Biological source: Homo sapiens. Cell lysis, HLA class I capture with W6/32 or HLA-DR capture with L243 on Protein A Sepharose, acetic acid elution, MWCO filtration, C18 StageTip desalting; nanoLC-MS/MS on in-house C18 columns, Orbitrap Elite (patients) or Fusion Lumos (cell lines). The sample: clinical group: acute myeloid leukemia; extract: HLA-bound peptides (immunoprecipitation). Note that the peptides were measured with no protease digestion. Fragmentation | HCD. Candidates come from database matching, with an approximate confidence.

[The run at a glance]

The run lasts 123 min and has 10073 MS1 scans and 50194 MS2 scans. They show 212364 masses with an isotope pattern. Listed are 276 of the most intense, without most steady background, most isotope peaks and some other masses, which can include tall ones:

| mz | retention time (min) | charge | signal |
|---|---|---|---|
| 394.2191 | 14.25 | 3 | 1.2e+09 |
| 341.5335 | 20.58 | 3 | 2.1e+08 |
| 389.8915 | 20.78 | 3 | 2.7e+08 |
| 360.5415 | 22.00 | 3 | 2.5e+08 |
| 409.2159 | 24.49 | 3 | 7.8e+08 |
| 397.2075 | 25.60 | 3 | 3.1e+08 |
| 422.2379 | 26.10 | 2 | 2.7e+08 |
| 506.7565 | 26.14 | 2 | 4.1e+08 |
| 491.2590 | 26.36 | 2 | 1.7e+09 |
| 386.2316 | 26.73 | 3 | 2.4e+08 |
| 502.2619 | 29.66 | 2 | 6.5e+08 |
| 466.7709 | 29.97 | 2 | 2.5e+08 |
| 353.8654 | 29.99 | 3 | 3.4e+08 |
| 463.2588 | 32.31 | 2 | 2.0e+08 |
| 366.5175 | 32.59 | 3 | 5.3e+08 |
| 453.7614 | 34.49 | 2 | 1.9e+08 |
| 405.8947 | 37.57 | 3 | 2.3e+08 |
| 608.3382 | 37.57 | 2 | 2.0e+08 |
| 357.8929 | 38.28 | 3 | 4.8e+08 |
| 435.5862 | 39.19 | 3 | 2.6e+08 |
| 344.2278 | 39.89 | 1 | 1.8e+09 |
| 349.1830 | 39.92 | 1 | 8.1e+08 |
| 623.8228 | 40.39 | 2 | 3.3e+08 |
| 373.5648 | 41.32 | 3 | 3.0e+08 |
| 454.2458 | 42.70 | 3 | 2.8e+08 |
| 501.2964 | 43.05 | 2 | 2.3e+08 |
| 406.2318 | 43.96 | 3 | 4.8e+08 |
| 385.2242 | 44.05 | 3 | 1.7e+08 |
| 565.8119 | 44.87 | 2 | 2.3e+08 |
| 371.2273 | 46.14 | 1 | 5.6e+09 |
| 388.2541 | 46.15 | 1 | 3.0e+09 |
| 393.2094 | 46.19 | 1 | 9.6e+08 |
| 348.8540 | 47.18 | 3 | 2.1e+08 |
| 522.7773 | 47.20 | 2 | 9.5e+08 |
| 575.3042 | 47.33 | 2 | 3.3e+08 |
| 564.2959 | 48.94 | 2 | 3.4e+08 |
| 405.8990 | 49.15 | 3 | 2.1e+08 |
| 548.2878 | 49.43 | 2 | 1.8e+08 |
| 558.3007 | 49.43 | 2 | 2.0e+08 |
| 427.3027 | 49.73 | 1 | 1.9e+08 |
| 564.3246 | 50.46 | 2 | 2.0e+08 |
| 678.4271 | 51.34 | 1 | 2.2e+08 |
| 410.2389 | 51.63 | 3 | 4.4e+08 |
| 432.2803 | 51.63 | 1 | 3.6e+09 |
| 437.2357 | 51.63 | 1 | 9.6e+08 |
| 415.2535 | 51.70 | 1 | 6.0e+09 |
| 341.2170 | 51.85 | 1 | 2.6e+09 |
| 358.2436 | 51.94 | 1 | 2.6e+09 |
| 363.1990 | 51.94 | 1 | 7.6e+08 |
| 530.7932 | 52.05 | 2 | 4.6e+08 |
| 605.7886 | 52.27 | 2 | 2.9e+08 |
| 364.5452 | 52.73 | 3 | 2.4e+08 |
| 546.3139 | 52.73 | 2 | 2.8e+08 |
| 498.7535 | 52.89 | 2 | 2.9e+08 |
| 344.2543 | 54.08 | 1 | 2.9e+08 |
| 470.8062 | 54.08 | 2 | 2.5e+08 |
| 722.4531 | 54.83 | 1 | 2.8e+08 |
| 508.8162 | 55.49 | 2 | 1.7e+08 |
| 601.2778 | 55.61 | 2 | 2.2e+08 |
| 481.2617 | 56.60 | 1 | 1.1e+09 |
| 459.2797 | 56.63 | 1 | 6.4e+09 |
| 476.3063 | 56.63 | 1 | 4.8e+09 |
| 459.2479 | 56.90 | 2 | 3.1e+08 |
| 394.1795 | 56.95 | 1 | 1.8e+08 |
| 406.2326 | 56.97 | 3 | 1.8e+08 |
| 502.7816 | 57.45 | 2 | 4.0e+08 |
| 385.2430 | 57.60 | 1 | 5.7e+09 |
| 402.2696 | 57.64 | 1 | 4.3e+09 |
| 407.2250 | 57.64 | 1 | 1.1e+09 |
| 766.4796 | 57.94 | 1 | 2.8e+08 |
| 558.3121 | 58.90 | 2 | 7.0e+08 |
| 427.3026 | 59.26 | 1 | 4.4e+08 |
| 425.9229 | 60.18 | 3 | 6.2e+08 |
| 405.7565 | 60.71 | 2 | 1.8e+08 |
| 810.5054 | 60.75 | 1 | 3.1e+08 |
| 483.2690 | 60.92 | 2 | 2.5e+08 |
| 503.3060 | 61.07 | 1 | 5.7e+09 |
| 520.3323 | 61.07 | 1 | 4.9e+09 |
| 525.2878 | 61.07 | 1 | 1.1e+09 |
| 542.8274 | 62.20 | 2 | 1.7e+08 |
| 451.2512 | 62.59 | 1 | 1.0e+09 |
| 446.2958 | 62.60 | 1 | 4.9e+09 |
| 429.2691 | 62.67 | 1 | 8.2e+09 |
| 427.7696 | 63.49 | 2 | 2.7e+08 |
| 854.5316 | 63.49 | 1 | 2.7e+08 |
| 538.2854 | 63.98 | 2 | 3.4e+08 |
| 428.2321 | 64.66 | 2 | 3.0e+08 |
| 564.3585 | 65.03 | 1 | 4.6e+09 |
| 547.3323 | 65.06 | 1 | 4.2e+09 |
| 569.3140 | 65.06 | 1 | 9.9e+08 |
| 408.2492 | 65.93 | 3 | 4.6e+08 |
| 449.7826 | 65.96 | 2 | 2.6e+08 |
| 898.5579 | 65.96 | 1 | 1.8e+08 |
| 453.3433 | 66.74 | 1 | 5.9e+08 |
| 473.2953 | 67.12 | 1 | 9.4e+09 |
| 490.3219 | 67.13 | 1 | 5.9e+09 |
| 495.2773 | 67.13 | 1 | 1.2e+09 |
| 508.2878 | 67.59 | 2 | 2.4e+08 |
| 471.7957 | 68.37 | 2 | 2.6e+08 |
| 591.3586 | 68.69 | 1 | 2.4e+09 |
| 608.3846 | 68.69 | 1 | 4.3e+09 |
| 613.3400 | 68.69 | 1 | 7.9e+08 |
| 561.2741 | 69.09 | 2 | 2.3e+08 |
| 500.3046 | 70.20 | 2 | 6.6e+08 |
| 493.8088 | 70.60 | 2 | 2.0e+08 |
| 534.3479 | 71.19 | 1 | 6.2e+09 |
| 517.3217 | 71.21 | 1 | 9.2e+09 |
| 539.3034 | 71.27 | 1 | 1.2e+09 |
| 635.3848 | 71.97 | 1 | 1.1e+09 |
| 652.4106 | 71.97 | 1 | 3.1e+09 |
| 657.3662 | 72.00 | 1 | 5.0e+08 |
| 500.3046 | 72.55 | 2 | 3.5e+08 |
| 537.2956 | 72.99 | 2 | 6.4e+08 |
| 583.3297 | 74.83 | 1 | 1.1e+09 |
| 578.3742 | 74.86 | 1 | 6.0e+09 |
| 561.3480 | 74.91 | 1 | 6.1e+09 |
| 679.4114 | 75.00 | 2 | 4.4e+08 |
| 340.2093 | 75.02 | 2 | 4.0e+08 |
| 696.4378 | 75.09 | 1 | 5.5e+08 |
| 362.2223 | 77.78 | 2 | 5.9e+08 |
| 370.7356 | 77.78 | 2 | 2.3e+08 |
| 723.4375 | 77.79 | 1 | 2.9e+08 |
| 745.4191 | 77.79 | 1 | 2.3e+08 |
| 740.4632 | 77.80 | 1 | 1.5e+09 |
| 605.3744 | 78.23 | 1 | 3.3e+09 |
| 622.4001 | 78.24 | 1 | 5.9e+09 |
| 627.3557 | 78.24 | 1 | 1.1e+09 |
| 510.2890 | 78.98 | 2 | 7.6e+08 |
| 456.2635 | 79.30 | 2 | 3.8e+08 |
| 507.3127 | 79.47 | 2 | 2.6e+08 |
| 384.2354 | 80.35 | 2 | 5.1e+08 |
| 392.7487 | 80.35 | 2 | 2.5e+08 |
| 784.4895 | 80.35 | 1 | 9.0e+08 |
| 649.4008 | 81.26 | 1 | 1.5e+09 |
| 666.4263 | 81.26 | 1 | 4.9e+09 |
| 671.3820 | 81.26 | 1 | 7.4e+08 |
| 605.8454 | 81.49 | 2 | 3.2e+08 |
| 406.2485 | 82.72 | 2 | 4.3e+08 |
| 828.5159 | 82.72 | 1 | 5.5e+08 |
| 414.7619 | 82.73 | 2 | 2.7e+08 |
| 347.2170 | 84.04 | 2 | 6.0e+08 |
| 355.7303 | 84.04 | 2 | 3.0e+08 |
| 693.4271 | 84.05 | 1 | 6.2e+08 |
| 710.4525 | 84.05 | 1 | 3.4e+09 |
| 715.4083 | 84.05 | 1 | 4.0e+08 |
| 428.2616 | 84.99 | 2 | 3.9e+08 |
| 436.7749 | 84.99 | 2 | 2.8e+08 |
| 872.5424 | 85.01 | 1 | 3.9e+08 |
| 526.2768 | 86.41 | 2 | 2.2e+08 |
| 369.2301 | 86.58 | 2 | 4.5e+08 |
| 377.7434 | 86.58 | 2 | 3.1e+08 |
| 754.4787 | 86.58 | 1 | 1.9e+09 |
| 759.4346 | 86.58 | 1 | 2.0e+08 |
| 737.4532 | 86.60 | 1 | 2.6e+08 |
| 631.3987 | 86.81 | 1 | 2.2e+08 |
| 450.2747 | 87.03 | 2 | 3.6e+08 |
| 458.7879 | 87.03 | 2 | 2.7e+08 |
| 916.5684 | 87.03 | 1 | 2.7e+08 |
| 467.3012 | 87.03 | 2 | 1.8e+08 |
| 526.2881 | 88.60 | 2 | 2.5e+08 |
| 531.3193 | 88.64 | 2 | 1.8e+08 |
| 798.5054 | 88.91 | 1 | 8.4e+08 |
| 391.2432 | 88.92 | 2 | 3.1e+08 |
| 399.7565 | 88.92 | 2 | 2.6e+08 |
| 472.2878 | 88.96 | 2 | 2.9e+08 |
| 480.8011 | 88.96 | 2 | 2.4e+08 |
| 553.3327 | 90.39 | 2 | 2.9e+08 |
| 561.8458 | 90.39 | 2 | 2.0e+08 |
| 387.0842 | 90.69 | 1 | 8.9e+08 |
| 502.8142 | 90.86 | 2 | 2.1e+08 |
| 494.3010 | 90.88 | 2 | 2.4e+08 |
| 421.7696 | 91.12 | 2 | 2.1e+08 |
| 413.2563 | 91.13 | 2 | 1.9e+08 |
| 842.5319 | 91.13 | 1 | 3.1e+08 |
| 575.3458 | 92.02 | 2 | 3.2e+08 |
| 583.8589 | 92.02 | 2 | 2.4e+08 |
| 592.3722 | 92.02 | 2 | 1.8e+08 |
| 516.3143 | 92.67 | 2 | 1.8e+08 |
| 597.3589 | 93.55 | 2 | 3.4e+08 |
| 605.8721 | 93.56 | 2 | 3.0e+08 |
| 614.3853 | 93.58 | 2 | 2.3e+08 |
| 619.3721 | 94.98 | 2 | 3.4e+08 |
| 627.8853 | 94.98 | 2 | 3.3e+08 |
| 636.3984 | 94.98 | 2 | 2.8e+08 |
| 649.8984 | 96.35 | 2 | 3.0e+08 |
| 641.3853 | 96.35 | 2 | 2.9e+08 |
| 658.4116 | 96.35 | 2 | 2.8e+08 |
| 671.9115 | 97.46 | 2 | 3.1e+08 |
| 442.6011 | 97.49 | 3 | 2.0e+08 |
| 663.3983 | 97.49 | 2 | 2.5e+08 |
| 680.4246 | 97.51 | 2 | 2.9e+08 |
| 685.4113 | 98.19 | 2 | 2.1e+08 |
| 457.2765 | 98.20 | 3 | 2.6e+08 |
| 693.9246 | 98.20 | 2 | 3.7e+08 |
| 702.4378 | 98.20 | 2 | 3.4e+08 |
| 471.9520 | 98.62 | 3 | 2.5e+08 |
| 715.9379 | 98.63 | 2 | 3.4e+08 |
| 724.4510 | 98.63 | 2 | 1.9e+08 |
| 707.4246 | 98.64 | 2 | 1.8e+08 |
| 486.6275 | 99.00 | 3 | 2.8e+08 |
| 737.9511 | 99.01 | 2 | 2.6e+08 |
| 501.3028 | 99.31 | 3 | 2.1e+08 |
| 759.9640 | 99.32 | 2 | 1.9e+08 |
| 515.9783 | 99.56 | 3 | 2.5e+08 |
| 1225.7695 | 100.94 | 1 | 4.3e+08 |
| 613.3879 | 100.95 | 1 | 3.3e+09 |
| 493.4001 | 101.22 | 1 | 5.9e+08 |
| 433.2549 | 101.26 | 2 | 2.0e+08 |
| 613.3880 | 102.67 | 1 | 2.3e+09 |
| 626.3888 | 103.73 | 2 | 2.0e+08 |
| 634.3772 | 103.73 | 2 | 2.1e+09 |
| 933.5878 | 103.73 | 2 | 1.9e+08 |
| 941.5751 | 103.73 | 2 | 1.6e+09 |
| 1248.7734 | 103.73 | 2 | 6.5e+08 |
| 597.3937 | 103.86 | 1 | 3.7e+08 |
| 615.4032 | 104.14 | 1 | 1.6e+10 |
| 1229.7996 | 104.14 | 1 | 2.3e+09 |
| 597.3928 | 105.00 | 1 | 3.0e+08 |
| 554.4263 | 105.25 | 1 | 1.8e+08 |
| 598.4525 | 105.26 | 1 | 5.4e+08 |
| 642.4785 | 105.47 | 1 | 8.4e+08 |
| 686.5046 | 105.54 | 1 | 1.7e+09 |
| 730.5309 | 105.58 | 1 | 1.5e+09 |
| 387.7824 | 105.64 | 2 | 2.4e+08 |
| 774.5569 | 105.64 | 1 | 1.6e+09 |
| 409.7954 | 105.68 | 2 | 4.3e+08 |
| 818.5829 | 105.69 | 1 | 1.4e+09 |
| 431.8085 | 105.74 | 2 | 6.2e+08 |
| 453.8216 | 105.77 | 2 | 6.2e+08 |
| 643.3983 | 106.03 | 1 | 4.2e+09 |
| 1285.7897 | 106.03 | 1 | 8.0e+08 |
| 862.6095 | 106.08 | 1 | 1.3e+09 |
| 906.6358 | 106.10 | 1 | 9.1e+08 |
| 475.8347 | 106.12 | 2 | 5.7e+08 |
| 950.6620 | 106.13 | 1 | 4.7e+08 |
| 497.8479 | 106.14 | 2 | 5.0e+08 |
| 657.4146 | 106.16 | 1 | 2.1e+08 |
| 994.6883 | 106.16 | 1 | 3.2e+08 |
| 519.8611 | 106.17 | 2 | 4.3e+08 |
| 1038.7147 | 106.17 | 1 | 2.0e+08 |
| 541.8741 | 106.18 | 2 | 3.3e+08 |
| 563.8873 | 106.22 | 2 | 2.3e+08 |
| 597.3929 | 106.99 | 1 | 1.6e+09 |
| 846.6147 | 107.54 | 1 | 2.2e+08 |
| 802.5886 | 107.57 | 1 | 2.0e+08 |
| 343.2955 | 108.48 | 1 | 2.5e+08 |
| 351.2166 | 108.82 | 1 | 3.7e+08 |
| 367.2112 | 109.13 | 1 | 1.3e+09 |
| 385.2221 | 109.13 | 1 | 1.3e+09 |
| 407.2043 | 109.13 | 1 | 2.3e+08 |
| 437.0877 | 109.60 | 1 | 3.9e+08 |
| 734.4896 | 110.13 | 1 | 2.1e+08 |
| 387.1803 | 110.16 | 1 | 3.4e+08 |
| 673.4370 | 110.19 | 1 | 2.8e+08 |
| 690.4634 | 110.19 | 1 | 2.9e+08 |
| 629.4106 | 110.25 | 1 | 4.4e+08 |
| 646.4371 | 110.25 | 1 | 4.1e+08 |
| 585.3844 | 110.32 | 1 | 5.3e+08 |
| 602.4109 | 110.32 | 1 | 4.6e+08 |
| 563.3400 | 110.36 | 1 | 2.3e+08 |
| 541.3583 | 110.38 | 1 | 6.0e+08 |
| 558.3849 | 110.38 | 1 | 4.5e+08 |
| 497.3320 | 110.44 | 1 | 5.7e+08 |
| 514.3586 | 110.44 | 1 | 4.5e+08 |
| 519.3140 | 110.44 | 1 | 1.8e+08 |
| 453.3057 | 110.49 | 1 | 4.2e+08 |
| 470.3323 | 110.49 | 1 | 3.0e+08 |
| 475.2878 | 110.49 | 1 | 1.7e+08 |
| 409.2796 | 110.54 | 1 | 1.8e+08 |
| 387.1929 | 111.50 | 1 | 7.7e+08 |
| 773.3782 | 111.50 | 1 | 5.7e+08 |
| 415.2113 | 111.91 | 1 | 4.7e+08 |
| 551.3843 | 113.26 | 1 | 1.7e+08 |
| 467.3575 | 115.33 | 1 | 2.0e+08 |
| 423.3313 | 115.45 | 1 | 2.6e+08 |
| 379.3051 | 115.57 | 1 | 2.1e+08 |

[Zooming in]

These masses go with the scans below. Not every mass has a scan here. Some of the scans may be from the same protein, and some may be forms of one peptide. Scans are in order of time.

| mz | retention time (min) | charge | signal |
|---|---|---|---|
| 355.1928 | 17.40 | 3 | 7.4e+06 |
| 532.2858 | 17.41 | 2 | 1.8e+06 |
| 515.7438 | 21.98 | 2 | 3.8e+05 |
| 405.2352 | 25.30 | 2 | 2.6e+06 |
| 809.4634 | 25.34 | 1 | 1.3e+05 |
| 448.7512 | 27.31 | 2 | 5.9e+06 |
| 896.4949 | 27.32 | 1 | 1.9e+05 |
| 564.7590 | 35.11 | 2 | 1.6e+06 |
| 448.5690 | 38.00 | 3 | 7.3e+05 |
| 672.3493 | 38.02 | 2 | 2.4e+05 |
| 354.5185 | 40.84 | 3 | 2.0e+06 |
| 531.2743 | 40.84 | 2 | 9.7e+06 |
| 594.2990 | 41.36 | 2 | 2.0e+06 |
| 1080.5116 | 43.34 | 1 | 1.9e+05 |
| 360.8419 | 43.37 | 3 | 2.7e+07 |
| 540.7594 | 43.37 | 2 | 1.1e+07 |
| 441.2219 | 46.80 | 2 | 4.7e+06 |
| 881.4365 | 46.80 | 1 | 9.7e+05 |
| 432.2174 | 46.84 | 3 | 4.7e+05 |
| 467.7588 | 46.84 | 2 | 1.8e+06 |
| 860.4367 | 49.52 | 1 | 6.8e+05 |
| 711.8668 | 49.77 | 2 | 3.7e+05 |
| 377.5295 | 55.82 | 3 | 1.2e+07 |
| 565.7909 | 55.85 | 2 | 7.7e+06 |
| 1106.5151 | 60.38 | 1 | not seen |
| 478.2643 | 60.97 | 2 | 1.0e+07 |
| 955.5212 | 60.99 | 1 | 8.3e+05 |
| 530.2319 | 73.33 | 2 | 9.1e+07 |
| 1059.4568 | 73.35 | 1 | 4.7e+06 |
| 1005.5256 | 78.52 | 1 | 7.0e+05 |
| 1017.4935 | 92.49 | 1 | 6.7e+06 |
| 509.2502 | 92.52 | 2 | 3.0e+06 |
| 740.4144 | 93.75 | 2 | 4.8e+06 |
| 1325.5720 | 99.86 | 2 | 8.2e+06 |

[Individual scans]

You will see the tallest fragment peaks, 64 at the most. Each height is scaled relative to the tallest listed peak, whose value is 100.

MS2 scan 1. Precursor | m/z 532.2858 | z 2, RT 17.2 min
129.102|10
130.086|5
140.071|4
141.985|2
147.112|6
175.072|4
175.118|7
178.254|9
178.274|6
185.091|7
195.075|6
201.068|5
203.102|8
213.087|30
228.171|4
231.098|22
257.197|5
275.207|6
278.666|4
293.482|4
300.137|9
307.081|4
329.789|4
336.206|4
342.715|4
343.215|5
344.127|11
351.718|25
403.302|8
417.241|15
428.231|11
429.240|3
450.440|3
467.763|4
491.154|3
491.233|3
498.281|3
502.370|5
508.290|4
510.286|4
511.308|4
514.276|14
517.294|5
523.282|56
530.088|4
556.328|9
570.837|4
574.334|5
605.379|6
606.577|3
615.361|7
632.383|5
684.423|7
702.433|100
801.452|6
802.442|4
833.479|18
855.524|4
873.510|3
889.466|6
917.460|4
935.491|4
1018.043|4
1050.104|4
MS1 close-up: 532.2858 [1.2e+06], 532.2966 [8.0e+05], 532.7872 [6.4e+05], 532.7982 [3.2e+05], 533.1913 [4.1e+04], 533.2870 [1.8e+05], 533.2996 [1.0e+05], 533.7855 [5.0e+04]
Possible identities:
1. ETMPCVKKK (prob. 99%)
Assignments: 147.112 = y1 | 275.207 = y2 | 403.302 = y3 | 502.370 = y4 | 605.379 = y5 | 702.433 = y6 | 351.718 = y6 2+ | 833.479 = y7 | 417.241 = y7 2+ | 467.763 = y8 2+ | 231.098 = b2 | 917.460 = b8 | 129.102 = y1-H2O | 130.086 = y1-NH3 | 257.197 = y2-H2O | 213.087 = b2-H2O | 344.127 = b3-H2O | 203.102 = a2 | 889.466 = a8 | 523.282 = prec-H2O 2+ | 201.068 = internal-PC | 228.171 = internal-VK | 300.137 = internal-PCV | 428.231 = internal-PCVK | 556.328 = internal-PCVKK

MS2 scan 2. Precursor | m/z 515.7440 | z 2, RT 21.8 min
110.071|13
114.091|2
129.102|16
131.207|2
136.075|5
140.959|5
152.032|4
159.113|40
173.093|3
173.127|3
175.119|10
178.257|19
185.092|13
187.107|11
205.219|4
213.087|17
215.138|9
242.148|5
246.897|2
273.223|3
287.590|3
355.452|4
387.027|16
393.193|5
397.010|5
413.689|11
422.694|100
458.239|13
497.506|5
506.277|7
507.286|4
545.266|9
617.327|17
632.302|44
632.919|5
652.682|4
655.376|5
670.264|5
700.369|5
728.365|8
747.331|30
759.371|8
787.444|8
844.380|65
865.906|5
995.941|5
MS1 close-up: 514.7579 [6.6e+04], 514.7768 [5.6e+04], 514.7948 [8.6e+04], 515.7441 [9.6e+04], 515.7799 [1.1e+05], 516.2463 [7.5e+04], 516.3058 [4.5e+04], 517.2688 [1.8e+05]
Possible identities:
1. SVPDSSGPER (prob. 99%)
Assignments: 175.119 = y1 | 458.239 = y4 | 545.266 = y5 | 632.302 = y6 | 747.331 = y7 | 844.380 = y8 | 422.694 = y8 2+ | 187.107 = b2 | 413.689 = y8-H2O 2+ | 159.113 = a2 | 185.092 = internal-PD-CO | 213.087 = internal-PD

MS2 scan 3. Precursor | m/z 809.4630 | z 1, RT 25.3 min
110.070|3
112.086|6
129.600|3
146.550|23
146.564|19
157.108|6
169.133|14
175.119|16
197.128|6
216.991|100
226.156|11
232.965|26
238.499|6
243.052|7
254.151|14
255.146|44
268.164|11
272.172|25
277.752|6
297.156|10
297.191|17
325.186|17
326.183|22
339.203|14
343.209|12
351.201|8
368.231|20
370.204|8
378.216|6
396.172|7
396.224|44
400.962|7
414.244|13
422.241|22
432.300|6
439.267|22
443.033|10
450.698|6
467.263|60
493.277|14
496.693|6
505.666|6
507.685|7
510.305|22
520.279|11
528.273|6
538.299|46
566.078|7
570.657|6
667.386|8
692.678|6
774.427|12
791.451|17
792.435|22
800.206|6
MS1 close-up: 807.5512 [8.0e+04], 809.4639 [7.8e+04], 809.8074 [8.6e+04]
Possible identities:
1. AAGPVAAPR (prob. 99%)
Assignments: 175.119 = y1 | 272.172 = y2 | 343.209 = y3 | 414.244 = y4 | 667.386 = y7 | 297.156 = b4 | 396.224 = b5 | 467.263 = b6 | 538.299 = b7 | 157.108 = y1-H2O | 378.216 = b5-H2O | 368.231 = a5 | 439.267 = a6 | 510.305 = a7 | 791.451 = prec-H2O | 792.435 = prec-NH3 | 254.151 = internal-GPV | 268.164 = internal-PVA | 325.186 = internal-AGPV | 339.203 = internal-PVAA | 112.086 = imm(R-NH3)

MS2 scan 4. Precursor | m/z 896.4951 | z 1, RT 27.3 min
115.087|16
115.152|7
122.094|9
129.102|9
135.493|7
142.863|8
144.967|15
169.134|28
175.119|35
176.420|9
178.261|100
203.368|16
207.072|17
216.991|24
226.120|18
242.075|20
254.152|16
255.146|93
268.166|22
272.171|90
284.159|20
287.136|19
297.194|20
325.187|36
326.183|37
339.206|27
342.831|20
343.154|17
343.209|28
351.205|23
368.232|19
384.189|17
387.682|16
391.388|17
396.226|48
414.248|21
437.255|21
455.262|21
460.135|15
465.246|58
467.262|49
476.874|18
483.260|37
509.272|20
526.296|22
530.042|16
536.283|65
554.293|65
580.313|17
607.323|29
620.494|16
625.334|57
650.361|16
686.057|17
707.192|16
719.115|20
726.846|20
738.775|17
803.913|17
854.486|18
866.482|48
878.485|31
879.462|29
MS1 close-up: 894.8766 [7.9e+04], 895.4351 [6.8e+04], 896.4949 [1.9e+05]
Compared with scan 3, the neutral mass is about 87.03 Da heavier. Recurring here: scan 3's y1, y2, y3 and y4. Moved by the same mass: scan 3's b4 to 384.189 (b5 here), b5 to 483.260 (b6 here), b6 to 554.293 (b7 here), b7 to 625.334 (b8 here).
Possible identities:
1. SAAGPVAAPR (prob. 99%)
Assignments: 175.119 = y1 | 272.171 = y2 | 343.209 = y3 | 414.248 = y4 | 287.136 = b4 | 384.189 = b5 | 483.260 = b6 | 554.293 = b7 | 625.334 = b8 | 650.361 = y7-NH3 | 465.246 = b6-H2O | 536.283 = b7-H2O | 607.323 = b8-H2O | 455.262 = a6 | 526.296 = a7 | 878.485 = prec-H2O | 879.462 = prec-NH3 | 226.120 = internal-AGP | 254.152 = internal-GPV | 268.166 = internal-PVA | 325.187 = internal-AGPV

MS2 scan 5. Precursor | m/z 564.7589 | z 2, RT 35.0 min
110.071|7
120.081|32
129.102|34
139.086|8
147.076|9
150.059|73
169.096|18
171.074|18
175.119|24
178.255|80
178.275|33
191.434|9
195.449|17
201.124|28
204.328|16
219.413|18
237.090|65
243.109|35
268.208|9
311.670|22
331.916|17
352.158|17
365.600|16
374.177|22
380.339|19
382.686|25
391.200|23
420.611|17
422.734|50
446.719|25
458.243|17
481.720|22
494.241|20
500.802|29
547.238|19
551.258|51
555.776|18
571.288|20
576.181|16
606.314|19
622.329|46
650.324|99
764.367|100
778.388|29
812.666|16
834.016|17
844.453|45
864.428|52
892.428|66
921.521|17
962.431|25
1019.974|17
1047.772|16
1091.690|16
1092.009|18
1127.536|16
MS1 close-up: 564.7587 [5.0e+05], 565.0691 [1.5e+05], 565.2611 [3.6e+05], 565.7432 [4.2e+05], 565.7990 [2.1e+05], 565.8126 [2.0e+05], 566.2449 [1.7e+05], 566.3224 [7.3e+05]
Possible identities:
1. SRYSGVNQSM (prob. 99%)
Assignments: 150.059 = y1 | 237.090 = y2 | 494.241 = b4 | 551.258 = b5 | 650.324 = b6 | 764.367 = b7 | 382.686 = b7 2+ | 892.428 = b8 | 446.719 = b8 2+ | 374.177 = b7-NH3 2+ | 962.431 = b9-NH3 | 481.720 = b9-NH3 2+ | 622.329 = a6 | 864.428 = a8

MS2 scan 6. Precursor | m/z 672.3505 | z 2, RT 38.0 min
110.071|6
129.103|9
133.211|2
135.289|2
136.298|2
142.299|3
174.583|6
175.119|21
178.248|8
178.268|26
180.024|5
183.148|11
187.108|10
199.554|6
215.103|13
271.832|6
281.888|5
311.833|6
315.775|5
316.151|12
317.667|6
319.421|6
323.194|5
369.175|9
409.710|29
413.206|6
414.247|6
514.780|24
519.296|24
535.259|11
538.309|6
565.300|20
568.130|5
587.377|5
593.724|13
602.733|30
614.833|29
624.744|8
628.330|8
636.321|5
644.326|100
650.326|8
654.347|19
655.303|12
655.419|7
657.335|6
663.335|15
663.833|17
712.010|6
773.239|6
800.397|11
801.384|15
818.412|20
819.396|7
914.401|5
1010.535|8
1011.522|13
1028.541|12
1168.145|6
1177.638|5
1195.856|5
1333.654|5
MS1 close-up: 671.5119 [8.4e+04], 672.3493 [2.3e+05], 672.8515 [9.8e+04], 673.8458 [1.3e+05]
Possible identities:
1. DVTPIPSDSTRR (prob. 98%)
Assignments: 175.119 = y1 | 519.296 = y4 | 818.412 = y7 | 409.710 = y7 2+ | 1028.541 = y9 | 514.780 = y9 2+ | 565.300 = y10 2+ | 614.833 = y11 2+ | 215.103 = b2 | 316.151 = b3 | 413.206 = b4 | 800.397 = y7-H2O | 801.384 = y7-NH3 | 1010.535 = y9-H2O | 1011.522 = y9-NH3 | 187.108 = a2 | 663.335 = prec-H2O 2+ | 663.833 = prec-NH3 2+

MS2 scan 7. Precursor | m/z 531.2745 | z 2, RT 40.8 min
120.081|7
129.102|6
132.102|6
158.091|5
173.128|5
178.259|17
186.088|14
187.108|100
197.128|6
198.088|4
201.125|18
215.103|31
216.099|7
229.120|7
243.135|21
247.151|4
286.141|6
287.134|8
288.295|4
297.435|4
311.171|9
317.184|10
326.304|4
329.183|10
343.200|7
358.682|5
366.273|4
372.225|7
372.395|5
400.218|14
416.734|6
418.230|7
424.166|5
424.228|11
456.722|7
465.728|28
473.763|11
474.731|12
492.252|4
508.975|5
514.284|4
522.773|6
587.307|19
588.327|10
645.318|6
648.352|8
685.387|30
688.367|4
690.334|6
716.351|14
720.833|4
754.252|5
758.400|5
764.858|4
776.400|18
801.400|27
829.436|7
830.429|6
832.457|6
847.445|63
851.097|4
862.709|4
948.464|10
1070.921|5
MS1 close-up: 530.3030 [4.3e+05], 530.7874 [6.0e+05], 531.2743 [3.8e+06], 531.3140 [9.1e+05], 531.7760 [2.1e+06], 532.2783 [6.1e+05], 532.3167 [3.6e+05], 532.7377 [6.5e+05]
Possible identities:
1. DVAQRCKEL (prob. 99%)
Assignments: 132.102 = y1 | 492.252 = y4 | 648.352 = y5 | 776.400 = y6 | 847.445 = y7 | 424.228 = y7 2+ | 473.763 = y8 2+ | 215.103 = b2 | 286.141 = b3 | 801.400 = b7 | 465.728 = b8 2+ | 243.135 = y2-H2O | 758.400 = y6-H2O | 829.436 = y7-H2O | 830.429 = y7-NH3 | 456.722 = b8-H2O 2+ | 187.108 = a2

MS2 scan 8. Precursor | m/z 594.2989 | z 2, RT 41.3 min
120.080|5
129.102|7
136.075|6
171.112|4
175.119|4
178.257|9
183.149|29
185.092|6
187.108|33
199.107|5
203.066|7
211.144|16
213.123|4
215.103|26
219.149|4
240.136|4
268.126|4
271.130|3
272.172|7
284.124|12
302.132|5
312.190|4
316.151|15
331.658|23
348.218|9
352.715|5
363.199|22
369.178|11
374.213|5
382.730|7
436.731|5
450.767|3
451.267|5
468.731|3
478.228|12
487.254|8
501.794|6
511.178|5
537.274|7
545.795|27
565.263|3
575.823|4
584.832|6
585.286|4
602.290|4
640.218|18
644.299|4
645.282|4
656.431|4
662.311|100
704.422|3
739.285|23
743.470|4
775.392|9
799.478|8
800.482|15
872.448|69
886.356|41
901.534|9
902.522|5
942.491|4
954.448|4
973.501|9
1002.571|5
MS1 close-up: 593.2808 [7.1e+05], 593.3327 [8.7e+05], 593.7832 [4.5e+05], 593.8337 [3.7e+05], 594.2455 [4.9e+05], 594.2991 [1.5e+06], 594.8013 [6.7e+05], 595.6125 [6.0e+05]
Against scan 6, this peptide measures about 156.10 Da lighter. The peaks in common include that scan's b2, b3 and y1. Moved by the same mass, divided by the ion's charge: that scan's y4 to 363.199 (y3 here), y7 to 662.311 (y6 here), y7 2+ to 331.658 (y6 2+ here), y9 to 872.448 (y8 here), y9 2+ to 436.731 (y8 2+ here).
Possible identities:
1. DVTPIPSDSTR (prob. 99%)
Assignments: 175.119 = y1 | 363.199 = y3 | 478.228 = y4 | 565.263 = y5 | 662.311 = y6 | 331.658 = y6 2+ | 775.392 = y7 | 872.448 = y8 | 436.731 = y8 2+ | 973.501 = y9 | 487.254 = y9 2+ | 215.103 = b2 | 316.151 = b3 | 644.299 = y6-H2O | 645.282 = y6-NH3 | 187.108 = a2 | 585.286 = prec-H2O 2+ | 171.112 = internal-TP-CO | 183.149 = internal-PI-CO | 185.092 = internal-PS | 199.107 = internal-TP | 203.066 = internal-SD | 211.144 = internal-PI | 312.190 = internal-TPI

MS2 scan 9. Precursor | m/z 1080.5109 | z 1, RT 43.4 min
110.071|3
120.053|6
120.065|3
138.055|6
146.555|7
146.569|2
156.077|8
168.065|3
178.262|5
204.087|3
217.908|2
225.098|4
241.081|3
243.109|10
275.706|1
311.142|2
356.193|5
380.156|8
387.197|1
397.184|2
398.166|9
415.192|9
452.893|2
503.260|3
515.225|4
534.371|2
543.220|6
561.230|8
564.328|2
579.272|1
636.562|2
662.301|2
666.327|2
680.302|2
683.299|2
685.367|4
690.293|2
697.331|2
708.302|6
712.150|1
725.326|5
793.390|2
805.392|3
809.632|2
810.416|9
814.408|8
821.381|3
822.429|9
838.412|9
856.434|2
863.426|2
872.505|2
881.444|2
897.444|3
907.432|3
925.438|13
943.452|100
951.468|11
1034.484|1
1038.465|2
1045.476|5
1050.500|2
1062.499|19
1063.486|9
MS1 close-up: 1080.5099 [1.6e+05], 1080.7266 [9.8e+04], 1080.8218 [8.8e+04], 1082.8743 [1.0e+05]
Possible identities:
1. EERYFISH (prob. 99%)
Assignments: 156.077 = y1 | 243.109 = y2 | 356.193 = y3 | 503.260 = y4 | 666.327 = y5 | 822.429 = y6 | 951.468 = y7 | 415.192 = b3 | 725.326 = b5 | 838.412 = b6 | 925.438 = b7 | 225.098 = y2-H2O | 805.392 = y6-NH3 | 561.230 = b4-NH3 | 708.302 = b5-NH3 | 821.381 = b6-NH3 | 907.432 = b7-H2O | 387.197 = a3 | 697.331 = a5 | 810.416 = a6 | 897.444 = a7 | 1062.499 = prec-H2O | 1063.486 = prec-NH3 | 110.071 = imm(H)

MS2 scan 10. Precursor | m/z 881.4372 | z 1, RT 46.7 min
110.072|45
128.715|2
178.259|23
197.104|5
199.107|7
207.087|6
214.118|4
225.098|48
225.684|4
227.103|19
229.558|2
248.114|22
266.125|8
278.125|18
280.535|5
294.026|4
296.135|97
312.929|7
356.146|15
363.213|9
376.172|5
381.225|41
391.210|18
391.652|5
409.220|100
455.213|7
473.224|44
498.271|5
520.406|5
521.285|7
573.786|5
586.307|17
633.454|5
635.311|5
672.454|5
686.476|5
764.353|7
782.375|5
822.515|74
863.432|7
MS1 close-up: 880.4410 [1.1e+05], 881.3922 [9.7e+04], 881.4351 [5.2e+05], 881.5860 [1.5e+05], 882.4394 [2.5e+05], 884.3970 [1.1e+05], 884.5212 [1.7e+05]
Possible identities:
1. HSALPEEV (prob. 99%)
Assignments: 376.172 = y3 | 473.224 = y4 | 586.307 = y5 | 225.098 = b2 | 296.135 = b3 | 409.220 = b4 | 635.311 = b6 | 764.353 = b7 | 455.213 = y4-H2O | 391.210 = b4-H2O | 197.104 = a2 | 381.225 = a4 | 863.432 = prec-H2O | 199.107 = internal-PE-CO | 227.103 = internal-PE | 356.146 = internal-PEE | 110.072 = imm(H)

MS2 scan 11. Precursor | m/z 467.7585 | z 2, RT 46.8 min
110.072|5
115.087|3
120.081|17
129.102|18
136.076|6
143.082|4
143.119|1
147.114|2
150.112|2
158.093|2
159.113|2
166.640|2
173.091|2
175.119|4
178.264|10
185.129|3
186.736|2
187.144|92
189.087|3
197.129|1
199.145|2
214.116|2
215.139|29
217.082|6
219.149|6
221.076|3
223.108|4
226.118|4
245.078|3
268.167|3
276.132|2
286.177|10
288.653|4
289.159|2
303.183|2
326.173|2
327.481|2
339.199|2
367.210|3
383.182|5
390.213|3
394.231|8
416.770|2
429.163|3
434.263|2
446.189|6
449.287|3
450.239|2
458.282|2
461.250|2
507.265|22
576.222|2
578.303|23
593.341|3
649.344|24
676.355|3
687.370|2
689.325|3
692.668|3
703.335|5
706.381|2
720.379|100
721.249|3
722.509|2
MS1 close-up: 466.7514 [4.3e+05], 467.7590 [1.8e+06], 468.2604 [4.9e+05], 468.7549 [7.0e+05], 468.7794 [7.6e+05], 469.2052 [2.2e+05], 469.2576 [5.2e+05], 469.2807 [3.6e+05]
Possible identities:
1. TIAAAGFAGR (prob. 99%)
Assignments: 175.119 = y1 | 303.183 = y3 | 450.239 = y4 | 507.265 = y5 | 578.303 = y6 | 649.344 = y7 | 720.379 = y8 | 215.139 = b2 | 286.177 = b3 | 158.093 = y1-NH3 | 197.129 = b2-H2O | 268.167 = b3-H2O | 339.199 = b4-H2O | 187.144 = a2 | 115.087 = internal-AA-CO | 143.082 = internal-AA | 185.129 = internal-IA | 276.132 = internal-AGF | 120.081 = imm(F)

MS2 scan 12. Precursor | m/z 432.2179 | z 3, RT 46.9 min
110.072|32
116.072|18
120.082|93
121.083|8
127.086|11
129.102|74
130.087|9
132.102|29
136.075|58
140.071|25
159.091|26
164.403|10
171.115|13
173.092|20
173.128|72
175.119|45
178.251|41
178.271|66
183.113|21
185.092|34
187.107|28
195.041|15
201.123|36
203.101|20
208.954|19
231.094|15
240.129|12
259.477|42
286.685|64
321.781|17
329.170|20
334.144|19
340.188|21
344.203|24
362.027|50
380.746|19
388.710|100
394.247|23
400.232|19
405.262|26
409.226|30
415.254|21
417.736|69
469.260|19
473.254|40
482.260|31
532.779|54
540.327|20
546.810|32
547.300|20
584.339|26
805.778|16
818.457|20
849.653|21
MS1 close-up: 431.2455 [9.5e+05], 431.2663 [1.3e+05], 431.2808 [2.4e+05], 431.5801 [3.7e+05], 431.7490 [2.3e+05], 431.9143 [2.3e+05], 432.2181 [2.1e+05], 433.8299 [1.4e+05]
Possible identities:
1. ETTEFDQLRR (prob. 99%)
Assignments: 175.119 = y1 | 286.685 = y4 2+ | 344.203 = y5 2+ | 417.736 = y6 2+ | 482.260 = y7 2+ | 532.779 = y8 2+ | 231.094 = b2 | 409.226 = y6-NH3 2+ | 473.254 = y7-H2O 2+ | 203.101 = a2 | 120.082 = imm(F) | 121.083 = imm(F) isotope

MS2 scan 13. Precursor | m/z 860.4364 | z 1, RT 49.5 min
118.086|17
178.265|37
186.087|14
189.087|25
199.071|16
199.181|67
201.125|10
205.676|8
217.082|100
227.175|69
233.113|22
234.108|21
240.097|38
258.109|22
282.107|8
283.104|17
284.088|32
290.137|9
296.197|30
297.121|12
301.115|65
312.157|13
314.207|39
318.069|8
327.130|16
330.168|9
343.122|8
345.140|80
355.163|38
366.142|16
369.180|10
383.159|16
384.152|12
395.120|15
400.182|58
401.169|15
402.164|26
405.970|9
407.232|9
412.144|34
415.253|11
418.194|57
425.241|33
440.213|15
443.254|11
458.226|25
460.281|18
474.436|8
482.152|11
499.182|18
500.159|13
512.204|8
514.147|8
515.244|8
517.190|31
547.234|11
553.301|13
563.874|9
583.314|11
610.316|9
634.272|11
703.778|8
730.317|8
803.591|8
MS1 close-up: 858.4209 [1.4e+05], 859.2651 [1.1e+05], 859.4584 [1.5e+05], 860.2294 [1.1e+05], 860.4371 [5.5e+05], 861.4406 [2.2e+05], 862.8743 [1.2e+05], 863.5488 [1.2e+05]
Possible identities:
1. LLSEQGDV (prob. 99%)
Assignments: 118.086 = y1 | 233.113 = y2 | 290.137 = y3 | 418.194 = y4 | 547.234 = y5 | 634.272 = y6 | 227.175 = b2 | 314.207 = b3 | 443.254 = b4 | 400.182 = y4-H2O | 401.169 = y4-NH3 | 730.317 = y7-NH3 | 425.241 = b4-H2O | 553.301 = b5-H2O | 610.316 = b6-H2O | 199.181 = a2 | 415.253 = a4 | 301.115 = internal-QGD | 312.157 = internal-LSE-H2O | 327.130 = internal-SEQ-H2O | 330.168 = internal-LSE | 345.140 = internal-SEQ | 402.164 = internal-SEQG | 458.226 = internal-LSEQ

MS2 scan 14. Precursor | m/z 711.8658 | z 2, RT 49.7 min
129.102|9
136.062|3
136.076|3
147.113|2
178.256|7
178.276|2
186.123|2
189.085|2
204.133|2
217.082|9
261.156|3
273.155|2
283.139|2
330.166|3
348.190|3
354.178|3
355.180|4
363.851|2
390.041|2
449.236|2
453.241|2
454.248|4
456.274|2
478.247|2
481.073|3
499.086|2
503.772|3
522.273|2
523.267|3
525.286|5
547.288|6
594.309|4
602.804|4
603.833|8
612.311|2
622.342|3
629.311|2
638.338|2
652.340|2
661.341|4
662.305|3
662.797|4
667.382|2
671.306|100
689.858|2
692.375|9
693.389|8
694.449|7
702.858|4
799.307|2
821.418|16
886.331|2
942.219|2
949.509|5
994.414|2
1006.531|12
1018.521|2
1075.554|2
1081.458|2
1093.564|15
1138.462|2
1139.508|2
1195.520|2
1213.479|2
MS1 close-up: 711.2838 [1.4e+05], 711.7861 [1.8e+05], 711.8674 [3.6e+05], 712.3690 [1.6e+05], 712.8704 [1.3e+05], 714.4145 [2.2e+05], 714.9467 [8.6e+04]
Possible identities:
1. TDLSGKETICRVT (prob. 99%)
Assignments: 478.247 = y4 | 692.375 = y6 | 821.418 = y7 | 949.509 = y8 | 1006.531 = y9 | 503.772 = y9 2+ | 1093.564 = y10 | 547.288 = y10 2+ | 603.833 = y11 2+ | 661.341 = y12 2+ | 217.082 = b2 | 330.166 = b3 | 602.804 = b11 2+ | 652.340 = b12 2+ | 1075.554 = y10-H2O | 189.085 = a2 | 702.858 = prec-H2O 2+ | 273.155 = internal-SGK

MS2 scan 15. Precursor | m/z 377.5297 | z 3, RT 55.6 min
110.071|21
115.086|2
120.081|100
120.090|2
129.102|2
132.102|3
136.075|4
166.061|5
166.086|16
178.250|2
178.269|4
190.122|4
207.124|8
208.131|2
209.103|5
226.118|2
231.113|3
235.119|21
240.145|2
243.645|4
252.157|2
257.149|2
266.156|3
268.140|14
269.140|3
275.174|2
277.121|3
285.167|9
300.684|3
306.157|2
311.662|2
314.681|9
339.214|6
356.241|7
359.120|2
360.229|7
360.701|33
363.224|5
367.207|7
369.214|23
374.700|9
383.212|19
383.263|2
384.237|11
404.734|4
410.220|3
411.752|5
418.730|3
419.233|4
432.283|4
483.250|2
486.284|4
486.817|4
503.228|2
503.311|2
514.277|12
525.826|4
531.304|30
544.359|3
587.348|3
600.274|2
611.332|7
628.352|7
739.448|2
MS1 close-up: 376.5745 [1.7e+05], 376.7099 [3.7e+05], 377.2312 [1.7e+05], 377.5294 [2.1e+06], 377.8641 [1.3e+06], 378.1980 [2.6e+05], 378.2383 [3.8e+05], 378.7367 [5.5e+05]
Possible identities:
1. QRVFPHAEF (prob. 99%)
Assignments: 166.086 = y1 | 503.228 = y4 | 600.274 = y5 | 285.167 = b2 | 384.237 = b3 | 531.304 = b4 | 266.156 = b4 2+ | 628.352 = b5 | 314.681 = b5 2+ | 383.212 = b6 2+ | 418.730 = b7 2+ | 483.250 = b8 2+ | 277.121 = y2-H2O | 268.140 = b2-NH3 | 367.207 = b3-NH3 | 514.277 = b4-NH3 | 257.149 = b4-H2O 2+ | 611.332 = b5-NH3 | 374.700 = b6-NH3 2+ | 410.220 = b7-NH3 2+ | 356.241 = a3 | 503.311 = a4 | 207.124 = internal-PH-CO | 209.103 = internal-HA | 235.119 = internal-PH | 306.157 = internal-PHA | 110.071 = imm(H) | 120.081 = imm(F) | 419.233 = b7 2+ isotope

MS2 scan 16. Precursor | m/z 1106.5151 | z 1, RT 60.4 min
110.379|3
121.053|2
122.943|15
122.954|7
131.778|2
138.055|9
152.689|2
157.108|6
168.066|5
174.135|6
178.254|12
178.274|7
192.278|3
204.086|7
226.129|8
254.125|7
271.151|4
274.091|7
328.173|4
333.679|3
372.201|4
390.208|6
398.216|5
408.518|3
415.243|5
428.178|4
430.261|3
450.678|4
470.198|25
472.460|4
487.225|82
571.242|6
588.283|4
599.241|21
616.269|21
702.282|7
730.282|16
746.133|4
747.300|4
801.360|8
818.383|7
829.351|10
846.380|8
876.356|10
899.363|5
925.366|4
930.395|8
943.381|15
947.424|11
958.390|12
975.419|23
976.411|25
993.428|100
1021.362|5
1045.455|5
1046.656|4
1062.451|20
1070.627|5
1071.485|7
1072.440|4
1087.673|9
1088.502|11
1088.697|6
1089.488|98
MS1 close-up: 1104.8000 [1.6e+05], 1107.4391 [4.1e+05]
Possible identities:
1. RNTDEMVEL (prob. 99%)
Assignments: 271.151 = b2 | 372.201 = b3 | 487.225 = b4 | 616.269 = b5 | 846.380 = b7 | 975.419 = b8 | 470.198 = b4-NH3 | 599.241 = b5-NH3 | 730.282 = b6-NH3 | 829.351 = b7-NH3 | 958.390 = b8-NH3 | 818.383 = a7 | 947.424 = a8 | 1088.502 = prec-H2O | 1089.488 = prec-NH3

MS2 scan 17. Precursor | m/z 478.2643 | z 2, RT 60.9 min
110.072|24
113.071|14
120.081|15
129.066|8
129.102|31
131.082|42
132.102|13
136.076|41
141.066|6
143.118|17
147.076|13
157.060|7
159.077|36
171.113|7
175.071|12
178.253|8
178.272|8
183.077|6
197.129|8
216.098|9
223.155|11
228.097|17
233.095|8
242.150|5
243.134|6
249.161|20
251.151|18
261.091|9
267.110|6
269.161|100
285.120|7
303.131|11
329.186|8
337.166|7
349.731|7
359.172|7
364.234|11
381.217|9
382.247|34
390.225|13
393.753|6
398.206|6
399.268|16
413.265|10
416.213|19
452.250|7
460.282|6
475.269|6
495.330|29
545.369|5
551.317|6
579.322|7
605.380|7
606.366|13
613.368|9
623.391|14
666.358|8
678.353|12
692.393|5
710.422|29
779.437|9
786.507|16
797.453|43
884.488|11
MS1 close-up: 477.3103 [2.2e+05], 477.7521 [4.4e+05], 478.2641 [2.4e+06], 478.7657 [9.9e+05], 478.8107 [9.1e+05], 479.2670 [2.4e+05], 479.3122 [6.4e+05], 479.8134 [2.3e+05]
Possible identities:
1. ASSSQIIHI (prob. 99%)
Assignments: 132.102 = y1 | 269.161 = y2 | 382.247 = y3 | 495.330 = y4 | 623.391 = y5 | 710.422 = y6 | 797.453 = y7 | 884.488 = y8 | 159.077 = b2 | 251.151 = y2-H2O | 364.234 = y3-H2O | 606.366 = y5-NH3 | 779.437 = y7-H2O | 390.225 = y7-H2O 2+ | 141.066 = b2-H2O | 228.097 = b3-H2O | 131.082 = a2 | 147.076 = internal-SS-CO | 157.060 = internal-SS-H2O | 175.071 = internal-SS | 216.098 = internal-SQ | 242.150 = internal-QI | 285.120 = internal-SSQ-H2O | 303.131 = internal-SSQ | 416.213 = internal-SSQI | 110.072 = imm(H)

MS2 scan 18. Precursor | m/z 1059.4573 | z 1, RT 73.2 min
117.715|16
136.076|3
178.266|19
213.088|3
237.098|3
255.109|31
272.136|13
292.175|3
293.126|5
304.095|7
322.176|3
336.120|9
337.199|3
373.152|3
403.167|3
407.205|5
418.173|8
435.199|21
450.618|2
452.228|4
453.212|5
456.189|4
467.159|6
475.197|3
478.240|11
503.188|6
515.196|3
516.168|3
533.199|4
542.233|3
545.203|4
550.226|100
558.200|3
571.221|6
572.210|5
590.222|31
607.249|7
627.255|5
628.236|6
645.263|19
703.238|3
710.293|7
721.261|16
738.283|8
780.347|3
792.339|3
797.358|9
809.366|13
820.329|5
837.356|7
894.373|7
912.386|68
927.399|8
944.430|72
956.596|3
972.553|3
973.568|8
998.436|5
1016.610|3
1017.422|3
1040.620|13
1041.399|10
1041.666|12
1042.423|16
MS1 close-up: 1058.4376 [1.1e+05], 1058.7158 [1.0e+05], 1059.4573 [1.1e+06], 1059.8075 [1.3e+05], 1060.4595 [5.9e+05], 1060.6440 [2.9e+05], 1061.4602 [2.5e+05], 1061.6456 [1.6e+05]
Possible identities:
1. DRYDGMVGF (prob. 99%)
Assignments: 322.176 = y3 | 453.212 = y4 | 944.430 = y8 | 272.136 = b2 | 435.199 = b3 | 550.226 = b4 | 607.249 = b5 | 738.283 = b6 | 837.356 = b7 | 894.373 = b8 | 927.399 = y8-NH3 | 533.199 = b4-NH3 | 590.222 = b5-NH3 | 721.261 = b6-NH3 | 820.329 = b7-NH3 | 407.205 = a3 | 710.293 = a6 | 809.366 = a7 | 1042.423 = prec-NH3 | 304.095 = internal-DGM | 336.120 = internal-YDG | 403.167 = internal-DGMV | 467.159 = internal-YDGM | 136.076 = imm(Y)

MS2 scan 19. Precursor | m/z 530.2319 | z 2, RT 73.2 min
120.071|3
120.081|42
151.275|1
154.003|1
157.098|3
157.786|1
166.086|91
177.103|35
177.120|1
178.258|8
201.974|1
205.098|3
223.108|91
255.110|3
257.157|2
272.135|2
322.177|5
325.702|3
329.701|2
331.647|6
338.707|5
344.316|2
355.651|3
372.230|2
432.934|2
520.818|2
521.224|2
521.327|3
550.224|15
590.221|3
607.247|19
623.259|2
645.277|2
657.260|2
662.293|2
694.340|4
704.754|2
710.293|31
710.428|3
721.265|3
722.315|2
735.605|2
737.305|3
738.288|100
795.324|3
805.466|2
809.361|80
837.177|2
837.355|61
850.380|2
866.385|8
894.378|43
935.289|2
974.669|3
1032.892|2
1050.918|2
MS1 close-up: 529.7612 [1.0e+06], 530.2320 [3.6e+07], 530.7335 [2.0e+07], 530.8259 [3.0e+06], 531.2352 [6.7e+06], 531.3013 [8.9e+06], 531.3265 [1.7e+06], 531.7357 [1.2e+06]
The same neutral mass as scan 18, in a different charge state and at about the same time. Shared peaks include that scan's b2, b4, b5, b6, b7, b8 and y3.
Possible identities:
1. DRYDGMVGF (prob. 99%)
Assignments: 166.086 = y1 | 223.108 = y2 | 322.177 = y3 | 272.135 = b2 | 550.224 = b4 | 607.247 = b5 | 738.288 = b6 | 837.355 = b7 | 894.378 = b8 | 205.098 = y2-H2O | 255.110 = b2-NH3 | 590.221 = b5-NH3 | 721.265 = b6-NH3 | 710.293 = a6 | 809.361 = a7 | 866.385 = a8 | 521.224 = prec-H2O 2+ | 157.098 = internal-VG | 120.081 = imm(F)

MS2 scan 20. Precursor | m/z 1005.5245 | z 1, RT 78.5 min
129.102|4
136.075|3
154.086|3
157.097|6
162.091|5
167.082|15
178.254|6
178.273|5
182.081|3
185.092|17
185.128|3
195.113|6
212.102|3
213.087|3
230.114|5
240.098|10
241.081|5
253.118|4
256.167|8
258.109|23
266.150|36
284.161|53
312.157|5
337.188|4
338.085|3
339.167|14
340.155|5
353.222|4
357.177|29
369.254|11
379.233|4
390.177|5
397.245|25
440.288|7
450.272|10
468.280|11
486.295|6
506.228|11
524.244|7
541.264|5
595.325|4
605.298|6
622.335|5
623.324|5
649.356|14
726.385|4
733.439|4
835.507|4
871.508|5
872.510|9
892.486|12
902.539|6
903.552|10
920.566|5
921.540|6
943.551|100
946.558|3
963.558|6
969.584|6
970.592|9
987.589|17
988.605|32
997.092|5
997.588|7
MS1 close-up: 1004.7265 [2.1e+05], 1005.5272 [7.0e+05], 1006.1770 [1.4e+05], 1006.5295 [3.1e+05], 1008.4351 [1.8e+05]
Possible identities:
1. QEVPSVLAY (prob. 90%)
Assignments: 182.081 = y1 | 253.118 = y2 | 649.356 = y6 | 258.109 = b2 | 357.177 = b3 | 541.264 = b5 | 230.114 = a2 | 136.075 = imm(Y)

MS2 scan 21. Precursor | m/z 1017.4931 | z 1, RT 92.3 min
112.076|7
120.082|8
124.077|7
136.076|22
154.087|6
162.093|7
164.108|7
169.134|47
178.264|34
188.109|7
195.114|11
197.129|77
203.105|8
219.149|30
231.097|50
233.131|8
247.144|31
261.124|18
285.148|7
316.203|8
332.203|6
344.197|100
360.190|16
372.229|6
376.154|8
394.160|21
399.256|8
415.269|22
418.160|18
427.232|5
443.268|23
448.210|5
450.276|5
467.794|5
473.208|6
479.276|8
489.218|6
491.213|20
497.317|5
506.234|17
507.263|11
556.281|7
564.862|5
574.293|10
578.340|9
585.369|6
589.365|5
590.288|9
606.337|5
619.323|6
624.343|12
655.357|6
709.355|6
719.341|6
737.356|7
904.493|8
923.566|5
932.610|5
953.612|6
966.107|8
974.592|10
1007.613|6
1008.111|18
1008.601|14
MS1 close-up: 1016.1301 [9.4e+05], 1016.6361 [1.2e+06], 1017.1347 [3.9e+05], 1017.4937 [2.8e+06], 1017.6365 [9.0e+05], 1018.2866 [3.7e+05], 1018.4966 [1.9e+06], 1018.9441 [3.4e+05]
Possible identities:
1. TEYPVFVY (prob. 98%)
Assignments: 624.343 = y5 | 231.097 = b2 | 394.160 = b3 | 491.213 = b4 | 590.288 = b5 | 737.356 = b6 | 473.208 = b4-H2O | 719.341 = b6-H2O | 203.105 = a2 | 709.355 = a6 | 120.082 = imm(F) | 136.076 = imm(Y)

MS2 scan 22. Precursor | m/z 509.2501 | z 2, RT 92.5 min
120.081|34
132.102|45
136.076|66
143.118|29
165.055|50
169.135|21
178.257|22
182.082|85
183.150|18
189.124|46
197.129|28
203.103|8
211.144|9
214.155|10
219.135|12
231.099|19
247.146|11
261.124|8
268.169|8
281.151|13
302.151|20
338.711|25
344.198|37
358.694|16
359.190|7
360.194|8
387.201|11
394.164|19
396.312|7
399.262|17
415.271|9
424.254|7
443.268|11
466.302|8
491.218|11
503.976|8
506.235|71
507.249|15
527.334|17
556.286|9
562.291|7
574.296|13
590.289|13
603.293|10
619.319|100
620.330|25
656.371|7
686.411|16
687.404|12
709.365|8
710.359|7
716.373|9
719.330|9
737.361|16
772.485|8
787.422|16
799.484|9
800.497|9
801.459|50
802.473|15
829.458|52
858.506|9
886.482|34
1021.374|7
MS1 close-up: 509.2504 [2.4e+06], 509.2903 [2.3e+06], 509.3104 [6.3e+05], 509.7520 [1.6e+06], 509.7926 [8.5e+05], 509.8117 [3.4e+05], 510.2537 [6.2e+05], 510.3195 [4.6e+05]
The same neutral mass as scan 21, in a different charge state and at about the same time. Shared peaks include scan 21's b2, b3, b4, b5 and b6.
Possible identities:
1. TEYPVFVY (prob. 98%)
Assignments: 182.082 = y1 | 281.151 = y2 | 787.422 = y6 | 231.099 = b2 | 394.164 = b3 | 491.218 = b4 | 590.289 = b5 | 737.361 = b6 | 203.103 = a2 | 562.291 = a5 | 709.365 = a6 | 344.198 = internal-PVF | 360.194 = internal-YPV | 443.268 = internal-PVFV | 120.081 = imm(F) | 136.076 = imm(Y)

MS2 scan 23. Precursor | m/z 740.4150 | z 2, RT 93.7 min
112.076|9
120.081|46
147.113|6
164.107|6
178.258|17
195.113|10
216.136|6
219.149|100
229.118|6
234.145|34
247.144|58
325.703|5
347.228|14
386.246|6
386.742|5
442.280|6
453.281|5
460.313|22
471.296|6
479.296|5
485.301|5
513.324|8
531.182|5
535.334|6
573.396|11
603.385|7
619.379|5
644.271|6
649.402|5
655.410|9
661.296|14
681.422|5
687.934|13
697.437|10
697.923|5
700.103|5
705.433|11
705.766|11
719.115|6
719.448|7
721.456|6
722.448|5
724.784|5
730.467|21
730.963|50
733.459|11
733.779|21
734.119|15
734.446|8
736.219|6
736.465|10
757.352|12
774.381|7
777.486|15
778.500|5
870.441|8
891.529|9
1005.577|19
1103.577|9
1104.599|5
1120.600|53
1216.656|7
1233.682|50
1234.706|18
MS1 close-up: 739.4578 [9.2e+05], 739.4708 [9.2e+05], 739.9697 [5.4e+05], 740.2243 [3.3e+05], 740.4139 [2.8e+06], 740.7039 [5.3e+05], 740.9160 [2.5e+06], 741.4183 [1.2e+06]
Possible identities:
1. FVIDNNGFILISK (prob. 99%)
Assignments: 147.113 = y1 | 234.145 = y2 | 347.228 = y3 | 460.313 = y4 | 573.396 = y5 | 777.486 = y7 | 891.529 = y8 | 1005.577 = y9 | 1120.600 = y10 | 1233.682 = y11 | 247.144 = b2 | 216.136 = y2-H2O | 1103.577 = y10-NH3 | 1216.656 = y11-NH3 | 219.149 = a2 | 229.118 = internal-ID | 120.081 = imm(F)

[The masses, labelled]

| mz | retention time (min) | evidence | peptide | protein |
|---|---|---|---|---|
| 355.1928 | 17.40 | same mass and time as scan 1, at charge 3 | ETMPCVKKK | RRM2 |
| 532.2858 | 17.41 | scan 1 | ETMPCVKKK | RRM2 |
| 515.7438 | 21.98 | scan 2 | SVPDSSGPER | HNRNPK |
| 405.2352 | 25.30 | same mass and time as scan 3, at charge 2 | AAGPVAAPR | SLC66A1 |
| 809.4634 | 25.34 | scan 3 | AAGPVAAPR | SLC66A1 |
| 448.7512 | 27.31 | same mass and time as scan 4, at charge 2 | SAAGPVAAPR | SLC66A1 |
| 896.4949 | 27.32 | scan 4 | SAAGPVAAPR | SLC66A1 |
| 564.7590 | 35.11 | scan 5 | SRYSGVNQSM | ATAD2 |
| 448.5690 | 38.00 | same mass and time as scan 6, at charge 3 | DVTPIPSDSTRR | RPS14 |
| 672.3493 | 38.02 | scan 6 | DVTPIPSDSTRR | RPS14 |
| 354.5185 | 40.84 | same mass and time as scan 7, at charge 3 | DVAQRCKEL | RPS14 |
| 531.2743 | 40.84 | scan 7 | DVAQRCKEL | RPS14 |
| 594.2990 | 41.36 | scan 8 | DVTPIPSDSTR | RPS14 |
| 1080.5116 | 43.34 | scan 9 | EERYFISH | RRM2 |
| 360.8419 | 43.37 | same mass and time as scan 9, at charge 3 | EERYFISH | RRM2 |
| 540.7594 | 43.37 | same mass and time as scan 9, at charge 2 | EERYFISH | RRM2 |
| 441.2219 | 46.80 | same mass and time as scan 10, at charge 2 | HSALPEEV | ATAD2 |
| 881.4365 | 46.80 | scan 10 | HSALPEEV | ATAD2 |
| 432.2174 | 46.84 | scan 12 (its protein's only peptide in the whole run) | ETTEFDQLRR | TIPARP (rests on one peptide) |
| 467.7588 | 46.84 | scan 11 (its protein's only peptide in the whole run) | TIAAAGFAGR | DNAJC19 (rests on one peptide) |
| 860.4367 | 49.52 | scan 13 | LLSEQGDV | STK26 (or a close relative) |
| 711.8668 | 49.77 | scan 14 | TDLSGKETICRVT | RPS14 |
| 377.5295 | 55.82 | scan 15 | QRVFPHAEF | ATAD2 |
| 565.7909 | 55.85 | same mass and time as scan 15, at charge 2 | QRVFPHAEF | ATAD2 |
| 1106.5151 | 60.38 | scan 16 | RNTDEMVEL | HNRNPK |
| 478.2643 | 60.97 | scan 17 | ASSSQIIHI | ATAD2 |
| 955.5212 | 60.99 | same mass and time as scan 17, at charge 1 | ASSSQIIHI | ATAD2 |
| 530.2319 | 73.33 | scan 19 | DRYDGMVGF | HNRNPK |
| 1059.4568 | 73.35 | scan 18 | DRYDGMVGF | HNRNPK |
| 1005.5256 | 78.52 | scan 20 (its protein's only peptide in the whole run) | QEVPSVLAY | PAQR7 (rests on one peptide) |
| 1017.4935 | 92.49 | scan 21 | TEYPVFVY | CACNA2D4 |
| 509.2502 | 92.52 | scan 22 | TEYPVFVY | CACNA2D4 |
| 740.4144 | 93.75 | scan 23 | FVIDNNGFILISK | CACNA2D4 |
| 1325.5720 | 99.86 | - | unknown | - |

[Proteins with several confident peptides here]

- Scans 1 and 9: 2 peptides of Ribonucleoside-diphosphate reductase subunit M2 (RRM2, P31350). These scans cover residues 122-129 and 198-206 of its 389 residues.
- Scans 2, 16, 18 and 19: 3 peptides of Heterogeneous nuclear ribonucleoprotein K (HNRNPK, P61978). These scans cover residues 37-45, 77-86 and 331-339 of its 463 residues.
- Scans 3 and 4: 2 peptides of Lysosomal amino acid transporter 1 homolog (SLC66A1, Q6ZP29). These scans cover residues 150-159 of its 291 residues.
- Scans 5, 10, 15 and 17: 4 peptides of ATPase family AAA domain-containing protein 2 (ATAD2, Q6PL18). These scans cover residues 162-171, 721-729, 900-907 and 1274-1282 of its 1390 residues.
- Scans 6, 7, 8 and 14: 4 peptides of Small ribosomal subunit protein uS11 (RPS14, P62263). These scans cover residues 45-57, 80-88 and 131-142 of its 151 residues.
- Scans 21, 22 and 23: 2 peptides of Voltage-dependent calcium channel subunit alpha-2/delta-4 (CACNA2D4, Q7Z3S7). These scans cover residues 891-903 and 1013-1020 of its 1137 residues.